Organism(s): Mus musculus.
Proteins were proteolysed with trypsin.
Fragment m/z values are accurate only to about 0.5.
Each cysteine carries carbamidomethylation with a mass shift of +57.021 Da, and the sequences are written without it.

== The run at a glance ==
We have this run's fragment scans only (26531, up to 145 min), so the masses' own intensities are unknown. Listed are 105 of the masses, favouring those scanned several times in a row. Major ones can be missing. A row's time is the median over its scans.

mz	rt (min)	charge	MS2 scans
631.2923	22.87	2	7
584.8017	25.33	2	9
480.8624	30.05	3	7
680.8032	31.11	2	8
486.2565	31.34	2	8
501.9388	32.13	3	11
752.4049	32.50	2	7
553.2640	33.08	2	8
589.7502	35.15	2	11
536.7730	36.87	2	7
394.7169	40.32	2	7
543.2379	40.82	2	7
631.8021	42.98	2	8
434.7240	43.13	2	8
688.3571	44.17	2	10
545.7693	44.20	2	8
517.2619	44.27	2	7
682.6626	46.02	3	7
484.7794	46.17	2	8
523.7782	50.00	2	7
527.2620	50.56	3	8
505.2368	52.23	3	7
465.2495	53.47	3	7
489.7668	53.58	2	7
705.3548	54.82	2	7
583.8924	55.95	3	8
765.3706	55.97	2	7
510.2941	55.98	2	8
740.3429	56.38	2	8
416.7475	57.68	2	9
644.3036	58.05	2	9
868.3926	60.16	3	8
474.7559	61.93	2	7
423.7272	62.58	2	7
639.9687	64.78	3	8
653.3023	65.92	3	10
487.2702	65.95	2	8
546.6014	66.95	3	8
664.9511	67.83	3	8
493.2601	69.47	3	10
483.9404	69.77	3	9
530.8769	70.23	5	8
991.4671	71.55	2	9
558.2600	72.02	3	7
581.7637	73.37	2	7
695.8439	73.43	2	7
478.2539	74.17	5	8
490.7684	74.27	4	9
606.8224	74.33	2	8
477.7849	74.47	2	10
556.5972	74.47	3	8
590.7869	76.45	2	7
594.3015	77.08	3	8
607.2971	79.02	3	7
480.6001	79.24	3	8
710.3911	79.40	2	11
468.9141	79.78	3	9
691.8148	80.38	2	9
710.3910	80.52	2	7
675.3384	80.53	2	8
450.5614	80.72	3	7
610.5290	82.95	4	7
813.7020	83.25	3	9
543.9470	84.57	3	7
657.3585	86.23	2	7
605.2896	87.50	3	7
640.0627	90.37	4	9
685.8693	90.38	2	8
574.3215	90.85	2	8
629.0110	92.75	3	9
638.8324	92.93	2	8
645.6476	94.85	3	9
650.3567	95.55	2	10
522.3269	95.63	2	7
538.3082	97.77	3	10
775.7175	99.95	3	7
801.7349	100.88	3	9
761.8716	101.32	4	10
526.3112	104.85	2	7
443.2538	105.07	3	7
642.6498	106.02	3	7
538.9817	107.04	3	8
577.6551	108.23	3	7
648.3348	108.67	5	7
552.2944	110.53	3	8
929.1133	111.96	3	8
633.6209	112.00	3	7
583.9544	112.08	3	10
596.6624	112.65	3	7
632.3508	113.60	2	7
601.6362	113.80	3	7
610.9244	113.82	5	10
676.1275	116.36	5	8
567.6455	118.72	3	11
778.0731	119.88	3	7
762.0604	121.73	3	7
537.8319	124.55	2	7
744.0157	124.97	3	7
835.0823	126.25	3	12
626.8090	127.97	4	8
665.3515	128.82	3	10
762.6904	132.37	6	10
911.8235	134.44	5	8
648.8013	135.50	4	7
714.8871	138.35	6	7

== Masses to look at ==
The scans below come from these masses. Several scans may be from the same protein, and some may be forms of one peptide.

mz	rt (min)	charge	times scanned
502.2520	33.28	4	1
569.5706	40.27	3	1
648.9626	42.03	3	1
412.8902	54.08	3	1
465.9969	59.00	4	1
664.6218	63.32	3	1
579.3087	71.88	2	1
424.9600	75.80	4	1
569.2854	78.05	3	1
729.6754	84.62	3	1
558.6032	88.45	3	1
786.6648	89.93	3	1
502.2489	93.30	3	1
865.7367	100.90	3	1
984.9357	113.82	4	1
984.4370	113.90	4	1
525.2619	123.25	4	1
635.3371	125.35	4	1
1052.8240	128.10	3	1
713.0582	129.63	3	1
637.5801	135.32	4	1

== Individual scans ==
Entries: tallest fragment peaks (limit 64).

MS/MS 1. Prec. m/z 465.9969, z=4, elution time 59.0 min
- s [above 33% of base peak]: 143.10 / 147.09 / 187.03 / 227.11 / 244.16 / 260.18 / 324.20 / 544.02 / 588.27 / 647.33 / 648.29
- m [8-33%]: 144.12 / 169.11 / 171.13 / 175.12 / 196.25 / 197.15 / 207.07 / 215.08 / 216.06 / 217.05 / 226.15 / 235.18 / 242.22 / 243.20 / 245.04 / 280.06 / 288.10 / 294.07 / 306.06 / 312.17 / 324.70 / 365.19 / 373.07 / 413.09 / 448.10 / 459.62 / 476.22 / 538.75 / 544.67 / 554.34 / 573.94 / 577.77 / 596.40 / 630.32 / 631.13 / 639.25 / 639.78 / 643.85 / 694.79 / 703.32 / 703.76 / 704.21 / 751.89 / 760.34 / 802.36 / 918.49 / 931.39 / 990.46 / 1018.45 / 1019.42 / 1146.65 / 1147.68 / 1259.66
Proposed peptide: VDQLKSDQSRLDSELK (firm)
Peak identities: {"147.09": "y1", "187.03": "a2", "215.08": "b2", "242.22": "y2-H2O", "260.18": "y2", "476.22": "y4", "538.75": "y9²⁺", "588.27": "y15³⁺", "639.25": "y11²⁺", "703.76": "y12²⁺", "704.21": "y6", "760.34": "y13²⁺"}

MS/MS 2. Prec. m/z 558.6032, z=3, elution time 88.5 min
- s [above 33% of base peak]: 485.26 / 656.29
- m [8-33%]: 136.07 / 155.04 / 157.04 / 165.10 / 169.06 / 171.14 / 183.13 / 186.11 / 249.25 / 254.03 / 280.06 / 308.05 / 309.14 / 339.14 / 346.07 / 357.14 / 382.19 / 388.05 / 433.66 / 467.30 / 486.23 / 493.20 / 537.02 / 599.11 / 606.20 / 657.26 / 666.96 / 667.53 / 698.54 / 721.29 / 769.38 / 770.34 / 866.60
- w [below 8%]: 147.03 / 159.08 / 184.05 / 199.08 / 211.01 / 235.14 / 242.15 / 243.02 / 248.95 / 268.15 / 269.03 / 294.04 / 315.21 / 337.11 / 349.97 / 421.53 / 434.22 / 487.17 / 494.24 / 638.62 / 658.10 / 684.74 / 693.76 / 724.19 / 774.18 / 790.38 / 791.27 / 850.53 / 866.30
Proposed peptide: FCGQLDSPLGNPPGSK (firm)
Peak identities: {"147.03": "y1", "280.06": "a2", "308.05": "b2", "337.11": "a3", "388.05": "y4", "433.66": "y9²⁺", "485.26": "y5", "486.23": "y5 M+1", "493.20": "b4", "494.24": "b4 M+1", "606.20": "b5", "656.29": "y7", "657.26": "y7 M+1", "721.29": "b6", "769.38": "y8", "770.34": "y8 M+1", "790.38": "b7-H2O"}

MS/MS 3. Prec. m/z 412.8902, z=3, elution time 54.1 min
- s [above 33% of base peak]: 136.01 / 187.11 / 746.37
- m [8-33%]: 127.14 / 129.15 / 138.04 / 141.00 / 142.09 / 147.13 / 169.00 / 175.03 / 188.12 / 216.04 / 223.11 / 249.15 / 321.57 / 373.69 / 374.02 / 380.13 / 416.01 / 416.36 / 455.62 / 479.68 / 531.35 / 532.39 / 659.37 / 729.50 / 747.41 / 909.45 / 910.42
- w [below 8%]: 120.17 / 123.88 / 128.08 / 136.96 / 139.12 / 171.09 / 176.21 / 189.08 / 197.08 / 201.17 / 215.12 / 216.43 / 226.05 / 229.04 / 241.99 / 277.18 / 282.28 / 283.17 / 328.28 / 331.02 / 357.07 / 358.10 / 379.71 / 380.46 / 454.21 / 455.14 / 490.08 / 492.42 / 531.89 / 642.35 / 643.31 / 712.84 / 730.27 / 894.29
Proposed peptide: DVIYSKDLQR (firm)
Peak identities: {"136.01": "imm. Y", "175.03": "y1", "187.11": "a2", "197.08": "b2-H2O", "215.12": "b2", "328.28": "b3", "373.69": "y6²⁺", "416.36": "y3", "455.62": "y7²⁺", "531.35": "y4", "531.89": "b9²⁺", "642.35": "y5-NH3", "659.37": "y5", "746.37": "y6", "747.41": "y6 M+1", "909.45": "y7"}

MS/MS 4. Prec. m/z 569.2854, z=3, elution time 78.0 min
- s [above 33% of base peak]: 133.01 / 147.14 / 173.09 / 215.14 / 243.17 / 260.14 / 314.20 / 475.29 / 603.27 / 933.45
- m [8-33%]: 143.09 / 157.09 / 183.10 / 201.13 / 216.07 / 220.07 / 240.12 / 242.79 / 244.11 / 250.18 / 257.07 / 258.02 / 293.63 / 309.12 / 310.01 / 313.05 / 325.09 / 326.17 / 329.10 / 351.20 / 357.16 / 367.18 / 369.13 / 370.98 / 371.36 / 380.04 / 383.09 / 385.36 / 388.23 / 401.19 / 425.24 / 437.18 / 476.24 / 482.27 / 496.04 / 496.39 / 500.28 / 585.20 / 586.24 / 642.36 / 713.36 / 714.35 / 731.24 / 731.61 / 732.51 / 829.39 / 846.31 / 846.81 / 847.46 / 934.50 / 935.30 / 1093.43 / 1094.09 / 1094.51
Proposed peptide: LEAVSLCSDQQSQLK (firm)
Peak identities: {"147.14": "y1", "215.14": "a2", "243.17": "b2", "260.14": "y2", "314.20": "b3", "388.23": "y3", "475.29": "y4", "476.24": "y4 M+1", "482.27": "b5-H2O", "500.28": "b5", "603.27": "y5", "713.36": "y6-H2O", "714.35": "y6-NH3", "732.51": "y13²⁺", "829.39": "y7-NH3", "933.45": "y8", "934.50": "y8 M+1", "1093.43": "y9"}

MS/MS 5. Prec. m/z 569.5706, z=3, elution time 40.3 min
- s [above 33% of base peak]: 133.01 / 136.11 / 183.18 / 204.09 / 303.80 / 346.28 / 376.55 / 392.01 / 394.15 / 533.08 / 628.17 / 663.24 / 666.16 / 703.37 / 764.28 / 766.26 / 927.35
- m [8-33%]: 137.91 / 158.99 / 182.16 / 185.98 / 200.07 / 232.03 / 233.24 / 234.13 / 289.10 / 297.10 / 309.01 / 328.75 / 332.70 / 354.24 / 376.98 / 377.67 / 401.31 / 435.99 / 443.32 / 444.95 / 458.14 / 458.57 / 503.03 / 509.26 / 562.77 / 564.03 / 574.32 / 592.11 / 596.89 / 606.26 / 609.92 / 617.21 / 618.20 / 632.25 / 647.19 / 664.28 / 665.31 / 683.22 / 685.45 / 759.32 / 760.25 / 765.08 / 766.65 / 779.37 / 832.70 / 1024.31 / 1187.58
Proposed peptide: CACKYPYTGPDCSK (firm)
Peak identities: {"133.01": "a1", "136.11": "imm. Y", "204.09": "a2", "232.03": "b2", "234.13": "y2", "303.80": "y5²⁺", "392.01": "b3", "394.15": "y3", "509.26": "y4", "606.26": "y5", "663.24": "y6", "664.28": "y6 M+1", "666.16": "b5-NH3", "683.22": "b5", "764.28": "y7", "765.08": "y7 M+1", "927.35": "y8", "1024.31": "y9", "1187.58": "y10"}

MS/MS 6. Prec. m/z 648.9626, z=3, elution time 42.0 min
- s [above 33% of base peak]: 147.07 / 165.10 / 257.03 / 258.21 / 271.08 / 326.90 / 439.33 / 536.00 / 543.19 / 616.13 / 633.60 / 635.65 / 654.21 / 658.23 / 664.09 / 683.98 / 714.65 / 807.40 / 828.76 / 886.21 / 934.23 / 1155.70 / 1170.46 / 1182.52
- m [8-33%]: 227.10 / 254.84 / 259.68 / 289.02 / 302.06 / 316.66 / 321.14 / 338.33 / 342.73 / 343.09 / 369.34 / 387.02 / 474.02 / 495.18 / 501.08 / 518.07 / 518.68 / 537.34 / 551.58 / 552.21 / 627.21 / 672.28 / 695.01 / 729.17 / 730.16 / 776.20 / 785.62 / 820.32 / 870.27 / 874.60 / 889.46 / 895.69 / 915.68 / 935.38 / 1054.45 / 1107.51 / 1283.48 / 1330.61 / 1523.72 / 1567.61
Proposed peptide: CKDNPCVHGDCLITQK (firm)
Peak identities: {"147.07": "y1", "257.03": "y2-H2O", "259.68": "b4²⁺", "271.08": "b2-H2O", "289.02": "b2", "387.02": "b3-NH3", "439.33": "y7²⁺", "501.08": "b4-NH3", "518.07": "b4", "536.00": "y9²⁺", "672.28": "b11²⁺", "714.65": "y12²⁺", "729.17": "b12²⁺", "776.20": "b13-H2O²⁺", "785.62": "b13²⁺", "820.32": "y14-NH3²⁺ or y14-H2O²⁺", "828.76": "y14²⁺", "934.23": "y8", "1054.45": "y9-NH3", "1170.46": "y10", "1330.61": "y11"}

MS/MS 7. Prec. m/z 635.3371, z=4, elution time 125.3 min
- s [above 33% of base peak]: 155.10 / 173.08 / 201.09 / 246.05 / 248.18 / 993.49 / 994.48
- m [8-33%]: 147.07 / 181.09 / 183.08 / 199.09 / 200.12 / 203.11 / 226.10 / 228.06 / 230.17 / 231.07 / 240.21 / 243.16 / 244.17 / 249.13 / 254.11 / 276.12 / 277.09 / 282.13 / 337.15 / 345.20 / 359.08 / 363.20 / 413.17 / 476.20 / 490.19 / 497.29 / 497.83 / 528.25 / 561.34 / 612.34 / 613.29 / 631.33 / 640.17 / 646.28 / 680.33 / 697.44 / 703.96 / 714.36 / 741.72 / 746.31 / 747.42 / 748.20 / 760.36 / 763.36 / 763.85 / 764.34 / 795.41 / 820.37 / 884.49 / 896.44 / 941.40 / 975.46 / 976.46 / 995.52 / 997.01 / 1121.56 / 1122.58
Proposed peptide: EAVMNINKLGSLFKPTDGFLDTK (firm)
Peak identities: {"147.07": "y1", "173.08": "a2", "183.08": "b2-H2O", "201.09": "b2", "230.17": "y2-H2O", "248.18": "y2", "282.13": "b3-H2O", "345.20": "y3-H2O", "363.20": "y3", "413.17": "b4-H2O", "476.20": "y4", "497.29": "y9²⁺", "528.25": "b5-NH3", "561.34": "y10²⁺", "680.33": "y6", "763.36": "y14²⁺", "795.41": "y7", "896.44": "y8", "975.46": "y9-H2O", "993.49": "y9", "1121.56": "y10"}

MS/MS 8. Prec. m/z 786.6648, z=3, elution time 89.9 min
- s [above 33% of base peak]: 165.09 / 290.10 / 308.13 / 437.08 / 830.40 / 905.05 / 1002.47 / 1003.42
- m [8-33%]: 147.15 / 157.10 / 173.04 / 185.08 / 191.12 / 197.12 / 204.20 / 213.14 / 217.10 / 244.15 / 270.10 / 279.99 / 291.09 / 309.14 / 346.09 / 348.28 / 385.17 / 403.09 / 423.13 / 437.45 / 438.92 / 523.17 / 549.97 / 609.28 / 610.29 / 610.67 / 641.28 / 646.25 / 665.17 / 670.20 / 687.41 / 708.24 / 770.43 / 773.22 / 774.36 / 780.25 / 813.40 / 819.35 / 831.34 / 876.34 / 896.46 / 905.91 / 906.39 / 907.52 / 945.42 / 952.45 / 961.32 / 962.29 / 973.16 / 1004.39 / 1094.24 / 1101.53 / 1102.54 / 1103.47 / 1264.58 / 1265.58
Proposed peptide: FCEIGPDDCYVGDGYSYRGK (firm)
Peak identities: {"147.15": "y1", "204.20": "y2", "290.10": "b2-H2O", "308.13": "b2", "437.08": "b3", "523.17": "y4", "610.29": "y5", "770.43": "y13²⁺", "813.40": "y7-NH3", "819.35": "b7", "830.40": "y7", "831.34": "y7 M+1", "876.34": "y15²⁺", "905.05": "y16²⁺", "906.39": "a8", "945.42": "y8", "961.32": "y17²⁺", "1002.47": "y9", "1003.42": "y9 M+1", "1094.24": "b9", "1101.53": "y10", "1102.54": "y10 M+1", "1264.58": "y11", "1265.58": "y11 M+1"}

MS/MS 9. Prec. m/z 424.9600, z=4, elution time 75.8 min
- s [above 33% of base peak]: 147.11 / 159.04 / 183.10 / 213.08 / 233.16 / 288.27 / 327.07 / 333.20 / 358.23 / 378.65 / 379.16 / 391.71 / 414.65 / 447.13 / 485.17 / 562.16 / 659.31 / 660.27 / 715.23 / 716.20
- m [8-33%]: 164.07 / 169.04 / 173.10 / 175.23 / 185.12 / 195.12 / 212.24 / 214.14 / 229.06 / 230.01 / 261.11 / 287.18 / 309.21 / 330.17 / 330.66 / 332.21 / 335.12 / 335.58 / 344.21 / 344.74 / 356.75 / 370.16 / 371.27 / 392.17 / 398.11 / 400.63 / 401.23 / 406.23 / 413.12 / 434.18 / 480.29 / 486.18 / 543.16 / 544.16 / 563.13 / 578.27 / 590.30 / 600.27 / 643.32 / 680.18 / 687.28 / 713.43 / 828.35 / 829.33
Proposed peptide: not identified

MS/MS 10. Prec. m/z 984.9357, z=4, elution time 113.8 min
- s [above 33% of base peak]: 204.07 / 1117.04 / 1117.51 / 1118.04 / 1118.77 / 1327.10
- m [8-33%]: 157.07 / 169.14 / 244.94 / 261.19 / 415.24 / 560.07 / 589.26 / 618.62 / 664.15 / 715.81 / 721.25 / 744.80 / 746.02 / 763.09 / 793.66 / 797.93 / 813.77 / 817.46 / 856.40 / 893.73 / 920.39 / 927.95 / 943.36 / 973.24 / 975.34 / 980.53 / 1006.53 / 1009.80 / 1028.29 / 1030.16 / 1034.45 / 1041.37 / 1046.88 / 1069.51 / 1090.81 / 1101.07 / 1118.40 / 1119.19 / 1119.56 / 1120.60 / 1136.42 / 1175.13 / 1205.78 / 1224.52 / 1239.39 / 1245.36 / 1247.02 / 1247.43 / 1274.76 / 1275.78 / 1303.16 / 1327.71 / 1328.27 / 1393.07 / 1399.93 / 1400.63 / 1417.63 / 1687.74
Proposed peptide: not identified

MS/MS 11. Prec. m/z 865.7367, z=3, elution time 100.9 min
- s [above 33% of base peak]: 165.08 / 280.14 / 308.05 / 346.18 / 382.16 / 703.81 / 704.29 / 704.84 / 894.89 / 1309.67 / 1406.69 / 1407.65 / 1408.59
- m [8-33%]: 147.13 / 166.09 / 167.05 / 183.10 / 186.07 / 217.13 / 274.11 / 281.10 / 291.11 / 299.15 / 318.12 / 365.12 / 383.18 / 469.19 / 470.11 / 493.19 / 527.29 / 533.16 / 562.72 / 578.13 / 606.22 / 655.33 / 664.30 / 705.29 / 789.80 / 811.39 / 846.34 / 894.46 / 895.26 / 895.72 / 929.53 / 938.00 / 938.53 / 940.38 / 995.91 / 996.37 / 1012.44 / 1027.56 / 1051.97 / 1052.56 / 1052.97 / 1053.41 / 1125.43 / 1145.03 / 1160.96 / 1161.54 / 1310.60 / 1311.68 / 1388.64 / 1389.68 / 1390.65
Relative to scan 2, the neutral mass is about 921.40 Da heavier. Shared peaks include that scan's b2, b4, b5 and y1. Shifted by that mass: that scan's y4 to 1309.67 (y12 here), y5 to 1406.69 (y13 here).
Proposed peptide: FCGQLDSPLGNPPGSKEFMSQGNK (firm)
Peak identities: {"147.13": "y1", "280.14": "a2", "308.05": "b2", "318.12": "y3", "365.12": "b3", "493.19": "b4", "533.16": "y5", "606.22": "b5", "655.33": "y12²⁺", "664.30": "y6", "704.29": "y13²⁺", "789.80": "y15²⁺", "811.39": "y7", "846.34": "y16²⁺", "894.89": "y17²⁺", "938.00": "y18²⁺", "940.38": "y8", "995.91": "y19²⁺", "1051.97": "y20²⁺", "1145.03": "y22²⁺", "1161.54": "a11", "1309.67": "y12", "1310.60": "y12 M+1", "1388.64": "y13-H2O", "1406.69": "y13", "1407.65": "y13 M+1"}

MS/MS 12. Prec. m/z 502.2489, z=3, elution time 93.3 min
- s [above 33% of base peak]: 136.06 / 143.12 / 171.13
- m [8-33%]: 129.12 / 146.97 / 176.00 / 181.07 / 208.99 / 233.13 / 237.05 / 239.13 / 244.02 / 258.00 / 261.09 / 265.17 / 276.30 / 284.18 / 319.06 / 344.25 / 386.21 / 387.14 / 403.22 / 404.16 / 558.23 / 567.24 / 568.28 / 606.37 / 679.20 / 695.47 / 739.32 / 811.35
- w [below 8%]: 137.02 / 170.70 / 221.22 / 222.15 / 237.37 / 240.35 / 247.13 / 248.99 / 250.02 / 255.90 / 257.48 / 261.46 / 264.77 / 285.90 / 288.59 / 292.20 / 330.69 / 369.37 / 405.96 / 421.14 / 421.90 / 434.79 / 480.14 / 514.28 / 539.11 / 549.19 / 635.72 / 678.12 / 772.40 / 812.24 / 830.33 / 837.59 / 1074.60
Proposed peptide: AVLFTYDQYQEK (firm)
Peak identities: {"129.12": "y1-H2O", "136.06": "imm. Y", "143.12": "a2", "146.97": "y1", "171.13": "b2", "284.18": "b3", "386.21": "y3-H2O", "387.14": "y3-NH3", "403.22": "a4", "404.16": "y3", "514.28": "b5-H2O", "549.19": "y4-H2O", "567.24": "y4", "568.28": "y4 M+1", "606.37": "b10-H2O²⁺", "695.47": "y5 or b6", "1074.60": "y8"}

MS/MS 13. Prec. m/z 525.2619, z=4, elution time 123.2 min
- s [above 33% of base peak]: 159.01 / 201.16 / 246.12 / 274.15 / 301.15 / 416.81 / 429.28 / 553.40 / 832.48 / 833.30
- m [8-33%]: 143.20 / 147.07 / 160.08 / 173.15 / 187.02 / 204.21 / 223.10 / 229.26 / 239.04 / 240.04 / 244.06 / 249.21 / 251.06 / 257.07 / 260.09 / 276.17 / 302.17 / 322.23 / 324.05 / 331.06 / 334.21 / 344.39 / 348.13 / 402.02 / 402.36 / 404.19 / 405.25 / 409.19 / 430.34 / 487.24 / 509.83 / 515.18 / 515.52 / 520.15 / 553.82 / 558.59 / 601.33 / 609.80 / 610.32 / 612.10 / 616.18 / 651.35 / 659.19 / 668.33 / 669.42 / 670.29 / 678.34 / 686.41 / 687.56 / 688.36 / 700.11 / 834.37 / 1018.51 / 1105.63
Proposed peptide: ASQDIN[Deamidated]SYLSWFQQKPGK (good)
Peak identities: {"147.07": "y1", "204.21": "y2", "301.15": "y3", "416.81": "y7²⁺", "429.28": "y4", "430.34": "y4 M+1", "487.24": "a5", "509.83": "y8²⁺", "515.18": "b5", "553.40": "y9²⁺", "610.32": "y10²⁺", "668.33": "y6-NH3", "832.48": "y7", "833.30": "y7 M+1", "1018.51": "y8", "1105.63": "y9"}

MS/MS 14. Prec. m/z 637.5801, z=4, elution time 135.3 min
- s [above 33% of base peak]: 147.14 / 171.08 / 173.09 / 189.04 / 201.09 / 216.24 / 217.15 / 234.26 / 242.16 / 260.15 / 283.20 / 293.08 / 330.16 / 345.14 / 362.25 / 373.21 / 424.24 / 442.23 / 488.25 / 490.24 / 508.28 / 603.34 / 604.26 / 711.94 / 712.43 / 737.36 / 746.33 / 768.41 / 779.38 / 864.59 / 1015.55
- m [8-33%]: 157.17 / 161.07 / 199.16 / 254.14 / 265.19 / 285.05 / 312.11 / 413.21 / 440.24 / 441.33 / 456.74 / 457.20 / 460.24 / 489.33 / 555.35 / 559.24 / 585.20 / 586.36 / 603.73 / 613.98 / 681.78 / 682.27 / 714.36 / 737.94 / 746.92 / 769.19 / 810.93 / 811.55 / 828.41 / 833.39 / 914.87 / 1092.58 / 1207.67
Proposed peptide: STAISLFYELSENDLNFIKQSK (firm)
Peak identities: {"147.14": "y1", "161.07": "a2", "171.08": "b2-H2O", "189.04": "b2", "234.26": "y2", "242.16": "b3-H2O", "260.15": "b3", "362.25": "y3", "373.21": "b4", "442.23": "b5-H2O or b8²⁺", "460.24": "b5", "490.24": "y4", "555.35": "b6-H2O", "586.36": "y5-NH3", "603.34": "y5", "711.94": "y12²⁺", "768.41": "y13²⁺", "833.39": "b15-H2O²⁺ or y14²⁺", "864.59": "y7", "914.87": "y15²⁺", "1092.58": "y9"}

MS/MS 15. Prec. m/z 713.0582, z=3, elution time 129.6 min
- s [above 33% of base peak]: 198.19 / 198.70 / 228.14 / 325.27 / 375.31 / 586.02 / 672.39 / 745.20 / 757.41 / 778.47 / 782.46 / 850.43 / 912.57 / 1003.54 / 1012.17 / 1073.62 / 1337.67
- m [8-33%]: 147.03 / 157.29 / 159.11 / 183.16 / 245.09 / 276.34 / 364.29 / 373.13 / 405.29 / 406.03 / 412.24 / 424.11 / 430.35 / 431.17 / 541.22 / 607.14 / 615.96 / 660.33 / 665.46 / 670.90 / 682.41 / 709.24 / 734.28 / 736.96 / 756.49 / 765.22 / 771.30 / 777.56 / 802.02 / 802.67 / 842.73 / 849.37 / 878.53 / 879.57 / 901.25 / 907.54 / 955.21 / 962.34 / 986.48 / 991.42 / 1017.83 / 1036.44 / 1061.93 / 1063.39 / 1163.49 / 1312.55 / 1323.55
Proposed peptide: LPNIPHQCWLTLQYLLK (firm)
Peak identities: {"147.03": "y1", "159.11": "imm. W", "183.16": "a2", "325.27": "b3", "373.13": "y3", "672.39": "b6", "777.56": "y6", "782.46": "b7-H2O", "850.43": "y13²⁺", "878.53": "y7", "955.21": "y15-H2O²⁺", "1337.67": "y10"}

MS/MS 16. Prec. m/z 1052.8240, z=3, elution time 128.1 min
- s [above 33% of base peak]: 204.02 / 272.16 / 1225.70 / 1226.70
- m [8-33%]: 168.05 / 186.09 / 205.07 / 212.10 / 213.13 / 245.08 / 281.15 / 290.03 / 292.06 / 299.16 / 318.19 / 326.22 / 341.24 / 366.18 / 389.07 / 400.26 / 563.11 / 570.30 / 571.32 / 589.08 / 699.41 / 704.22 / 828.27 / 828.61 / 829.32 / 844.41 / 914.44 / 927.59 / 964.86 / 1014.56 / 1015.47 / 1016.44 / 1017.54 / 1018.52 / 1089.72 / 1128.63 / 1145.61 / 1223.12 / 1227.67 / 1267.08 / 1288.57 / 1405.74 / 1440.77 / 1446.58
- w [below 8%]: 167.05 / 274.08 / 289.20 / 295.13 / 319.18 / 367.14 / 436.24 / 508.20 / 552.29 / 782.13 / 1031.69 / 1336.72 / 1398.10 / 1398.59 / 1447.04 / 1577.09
Proposed peptide: GFLAYYQAVDLDECASQPNSVEEGLQPR (firm)
Peak identities: {"272.16": "y2", "318.19": "b3", "400.26": "y3", "552.29": "b5", "570.30": "y5", "571.32": "y5 M+1", "699.41": "y6", "914.44": "b8", "927.59": "y8", "1014.56": "y9", "1128.63": "y10 or b10", "1225.70": "y11", "1226.70": "y11 M+1", "1336.72": "y12-NH3", "1440.77": "y13"}

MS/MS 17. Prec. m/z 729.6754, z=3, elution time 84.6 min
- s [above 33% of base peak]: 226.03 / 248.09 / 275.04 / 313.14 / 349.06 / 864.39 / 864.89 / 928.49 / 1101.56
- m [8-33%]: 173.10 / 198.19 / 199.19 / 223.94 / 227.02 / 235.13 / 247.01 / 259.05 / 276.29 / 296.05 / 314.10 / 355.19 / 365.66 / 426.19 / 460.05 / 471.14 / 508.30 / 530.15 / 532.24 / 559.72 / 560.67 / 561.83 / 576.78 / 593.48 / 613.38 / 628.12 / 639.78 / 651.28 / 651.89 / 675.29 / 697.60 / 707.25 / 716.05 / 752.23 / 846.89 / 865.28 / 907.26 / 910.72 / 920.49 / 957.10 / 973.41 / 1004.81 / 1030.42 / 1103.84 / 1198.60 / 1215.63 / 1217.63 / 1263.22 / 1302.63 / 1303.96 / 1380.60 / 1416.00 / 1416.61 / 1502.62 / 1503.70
Proposed peptide: NCGQPQSLSN[Deamidated]GDFRYITTK (tentative)
Peak identities: {"247.01": "a2", "248.09": "y2", "275.04": "b2", "313.14": "y5²⁺", "349.06": "y3", "460.05": "b4", "576.78": "y15³⁺", "651.89": "y11²⁺", "752.23": "y13²⁺", "864.89": "y15²⁺", "928.49": "y7", "957.10": "y17²⁺", "1215.63": "y10", "1302.63": "y11", "1502.62": "y13"}

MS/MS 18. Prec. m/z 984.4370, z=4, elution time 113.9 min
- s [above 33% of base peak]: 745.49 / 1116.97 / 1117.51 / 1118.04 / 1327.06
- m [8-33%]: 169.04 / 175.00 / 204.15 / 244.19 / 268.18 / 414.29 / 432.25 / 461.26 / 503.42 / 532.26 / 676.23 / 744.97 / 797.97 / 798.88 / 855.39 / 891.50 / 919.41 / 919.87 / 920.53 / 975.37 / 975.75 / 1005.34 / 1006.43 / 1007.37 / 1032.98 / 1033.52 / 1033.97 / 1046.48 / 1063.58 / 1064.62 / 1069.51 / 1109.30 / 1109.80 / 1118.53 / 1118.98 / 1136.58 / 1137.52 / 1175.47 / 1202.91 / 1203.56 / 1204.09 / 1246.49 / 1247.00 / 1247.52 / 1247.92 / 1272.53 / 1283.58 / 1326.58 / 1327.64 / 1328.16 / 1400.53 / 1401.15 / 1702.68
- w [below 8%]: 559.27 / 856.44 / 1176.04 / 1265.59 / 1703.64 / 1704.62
Proposed peptide: KDTSPFSQNMFCSGDPAVQQDACQGDSGGVFAVRDR (good)
Peak identities: {"175.00": "y1", "244.19": "b2", "414.29": "b4-H2O", "432.25": "b4", "503.42": "b9²⁺", "532.26": "y10²⁺", "676.23": "b6", "797.97": "y15²⁺", "855.39": "y16²⁺", "891.50": "b8", "919.41": "y8", "1005.34": "b9", "1032.98": "y19²⁺", "1046.48": "y10-NH3", "1063.58": "y10", "1117.51": "y21²⁺", "1136.58": "b10", "1202.91": "y23²⁺", "1247.00": "y24²⁺", "1265.59": "b11-H2O", "1283.58": "b11", "1327.06": "y25²⁺", "1400.53": "y26²⁺", "1702.68": "b15"}

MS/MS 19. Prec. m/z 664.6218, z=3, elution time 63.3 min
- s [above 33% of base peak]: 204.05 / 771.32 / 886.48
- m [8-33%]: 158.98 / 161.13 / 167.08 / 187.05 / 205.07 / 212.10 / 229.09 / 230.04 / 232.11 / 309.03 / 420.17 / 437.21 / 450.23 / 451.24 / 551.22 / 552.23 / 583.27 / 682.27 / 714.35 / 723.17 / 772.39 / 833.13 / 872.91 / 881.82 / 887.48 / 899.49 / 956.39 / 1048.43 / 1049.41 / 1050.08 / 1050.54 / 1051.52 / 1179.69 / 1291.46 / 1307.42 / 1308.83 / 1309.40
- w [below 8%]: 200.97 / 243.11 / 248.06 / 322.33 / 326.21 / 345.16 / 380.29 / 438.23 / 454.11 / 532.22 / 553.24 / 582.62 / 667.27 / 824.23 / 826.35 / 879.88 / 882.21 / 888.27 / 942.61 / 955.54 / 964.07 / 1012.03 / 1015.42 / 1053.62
Proposed peptide: not identified

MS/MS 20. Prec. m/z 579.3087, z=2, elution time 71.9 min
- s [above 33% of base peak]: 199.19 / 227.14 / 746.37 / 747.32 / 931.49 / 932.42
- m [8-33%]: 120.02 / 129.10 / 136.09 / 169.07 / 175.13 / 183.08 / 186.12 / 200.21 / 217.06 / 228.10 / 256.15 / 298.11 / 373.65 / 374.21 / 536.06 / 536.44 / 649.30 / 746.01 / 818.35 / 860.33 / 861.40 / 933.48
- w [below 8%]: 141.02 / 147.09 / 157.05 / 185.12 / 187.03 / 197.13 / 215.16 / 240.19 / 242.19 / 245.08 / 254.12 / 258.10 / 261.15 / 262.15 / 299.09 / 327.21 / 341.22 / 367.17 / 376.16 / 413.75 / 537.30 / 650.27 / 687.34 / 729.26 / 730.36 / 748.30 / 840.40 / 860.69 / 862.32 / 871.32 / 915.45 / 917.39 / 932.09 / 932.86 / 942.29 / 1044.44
Proposed peptide: LIANPLCNSR (firm)
Peak identities: {"157.05": "y1-H2O", "175.13": "y1", "199.19": "a2", "227.14": "b2", "245.08": "y2-NH3", "262.15": "y2", "298.11": "b3", "373.65": "y6²⁺", "376.16": "y3", "649.30": "y5", "650.27": "y5 M+1", "729.26": "y6-NH3", "746.37": "y6", "747.32": "y6 M+1", "860.33": "y7", "931.49": "y8", "1044.44": "y9"}

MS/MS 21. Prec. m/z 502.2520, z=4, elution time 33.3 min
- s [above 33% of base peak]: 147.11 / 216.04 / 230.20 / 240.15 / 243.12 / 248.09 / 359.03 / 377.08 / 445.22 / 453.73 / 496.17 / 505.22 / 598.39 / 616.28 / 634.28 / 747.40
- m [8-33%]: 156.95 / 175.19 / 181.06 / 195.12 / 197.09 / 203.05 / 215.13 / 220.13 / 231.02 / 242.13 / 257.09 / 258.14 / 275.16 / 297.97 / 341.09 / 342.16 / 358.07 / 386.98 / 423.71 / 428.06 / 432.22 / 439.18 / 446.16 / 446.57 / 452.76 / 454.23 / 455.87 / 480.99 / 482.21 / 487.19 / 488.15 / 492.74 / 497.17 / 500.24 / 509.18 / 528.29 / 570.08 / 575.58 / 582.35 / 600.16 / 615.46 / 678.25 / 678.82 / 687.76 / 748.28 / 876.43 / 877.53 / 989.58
Proposed peptide: CSQQEKQQLELEKETK (firm)
Peak identities: {"147.11": "y1", "220.13": "a2", "248.09": "y2", "358.07": "b3-H2O", "359.03": "b3-NH3", "377.08": "y3", "445.22": "b7²⁺", "500.24": "b8-H2O²⁺", "505.22": "y4", "509.18": "b8²⁺", "616.28": "y15³⁺ or y5-H2O", "634.28": "y5", "747.40": "y6", "748.28": "y6 M+1", "876.43": "y7", "989.58": "y8"}

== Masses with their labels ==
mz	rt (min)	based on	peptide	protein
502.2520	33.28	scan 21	CSQQEKQQLELEKETK	Orm2
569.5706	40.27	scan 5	CACKYPYTGPDCSK	Habp2
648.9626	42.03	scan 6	CKDNPCVHGDCLITQK	Habp2
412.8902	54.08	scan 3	DVIYSKDLQR	Pros1
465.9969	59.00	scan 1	VDQLKSDQSRLDSELK	KRT1 of Homo sapiens (or a close relative), a contaminant
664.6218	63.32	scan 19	unassigned	-
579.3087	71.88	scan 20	LIANPLCNSR	Habp2
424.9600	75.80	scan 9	unassigned	-
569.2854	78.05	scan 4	LEAVSLCSDQQSQLK	Pros1
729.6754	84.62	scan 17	NCGQPQSLSN[Deamidated]GDFRYITTK (only a guess)	C1ra (or a close relative), if the peptide is right
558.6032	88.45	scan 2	FCGQLDSPLGNPPGSK	C1ra (or a close relative)
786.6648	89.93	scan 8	FCEIGPDDCYVGDGYSYRGK	Habp2
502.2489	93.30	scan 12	AVLFTYDQYQEK	Adipoq
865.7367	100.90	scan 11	FCGQLDSPLGNPPGSKEFMSQGNK	C1ra (or a close relative)
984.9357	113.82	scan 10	unassigned	-
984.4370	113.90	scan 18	KDTSPFSQNMFCSGDPAVQQDACQGDSGGVFAVRDR	C1ra (or a close relative)
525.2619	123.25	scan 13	ASQDIN[Deamidated]SYLSWFQQKPGK	Anti-colorectal carcinoma light chain (Q7TS98)
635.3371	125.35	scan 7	EAVMNINKLGSLFKPTDGFLDTK	Pros1
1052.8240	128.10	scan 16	GFLAYYQAVDLDECASQPNSVEEGLQPR	C1ra (or a close relative)
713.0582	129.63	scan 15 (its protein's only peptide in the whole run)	LPNIPHQCWLTLQYLLK	Pik3r1 (rests on one peptide)
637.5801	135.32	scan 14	STAISLFYELSENDLNFIKQSK	Eef2

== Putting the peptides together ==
- Scans 2, 11, 16 and 18: 4 peptides of Complement C1r-A subcomponent (C1ra, Q8CG16). These scans cover residues 87-110, 132-159 and 630-665 of its 707 residues. Each could also come from a close relative. Scan 17 may belong here too.
- Scans 3, 4 and 7: 3 peptides of Vitamin K-dependent protein S (Pros1, Q08761). These scans cover residues 402-424, 561-575 and 592-601 of its 675 residues.
- Scans 5, 6, 8 and 20: 4 peptides of Factor VII-activating protease (Habp2, Q8K0D2). These scans cover residues 113-128, 134-147, 184-203 and 469-478 of its 558 residues.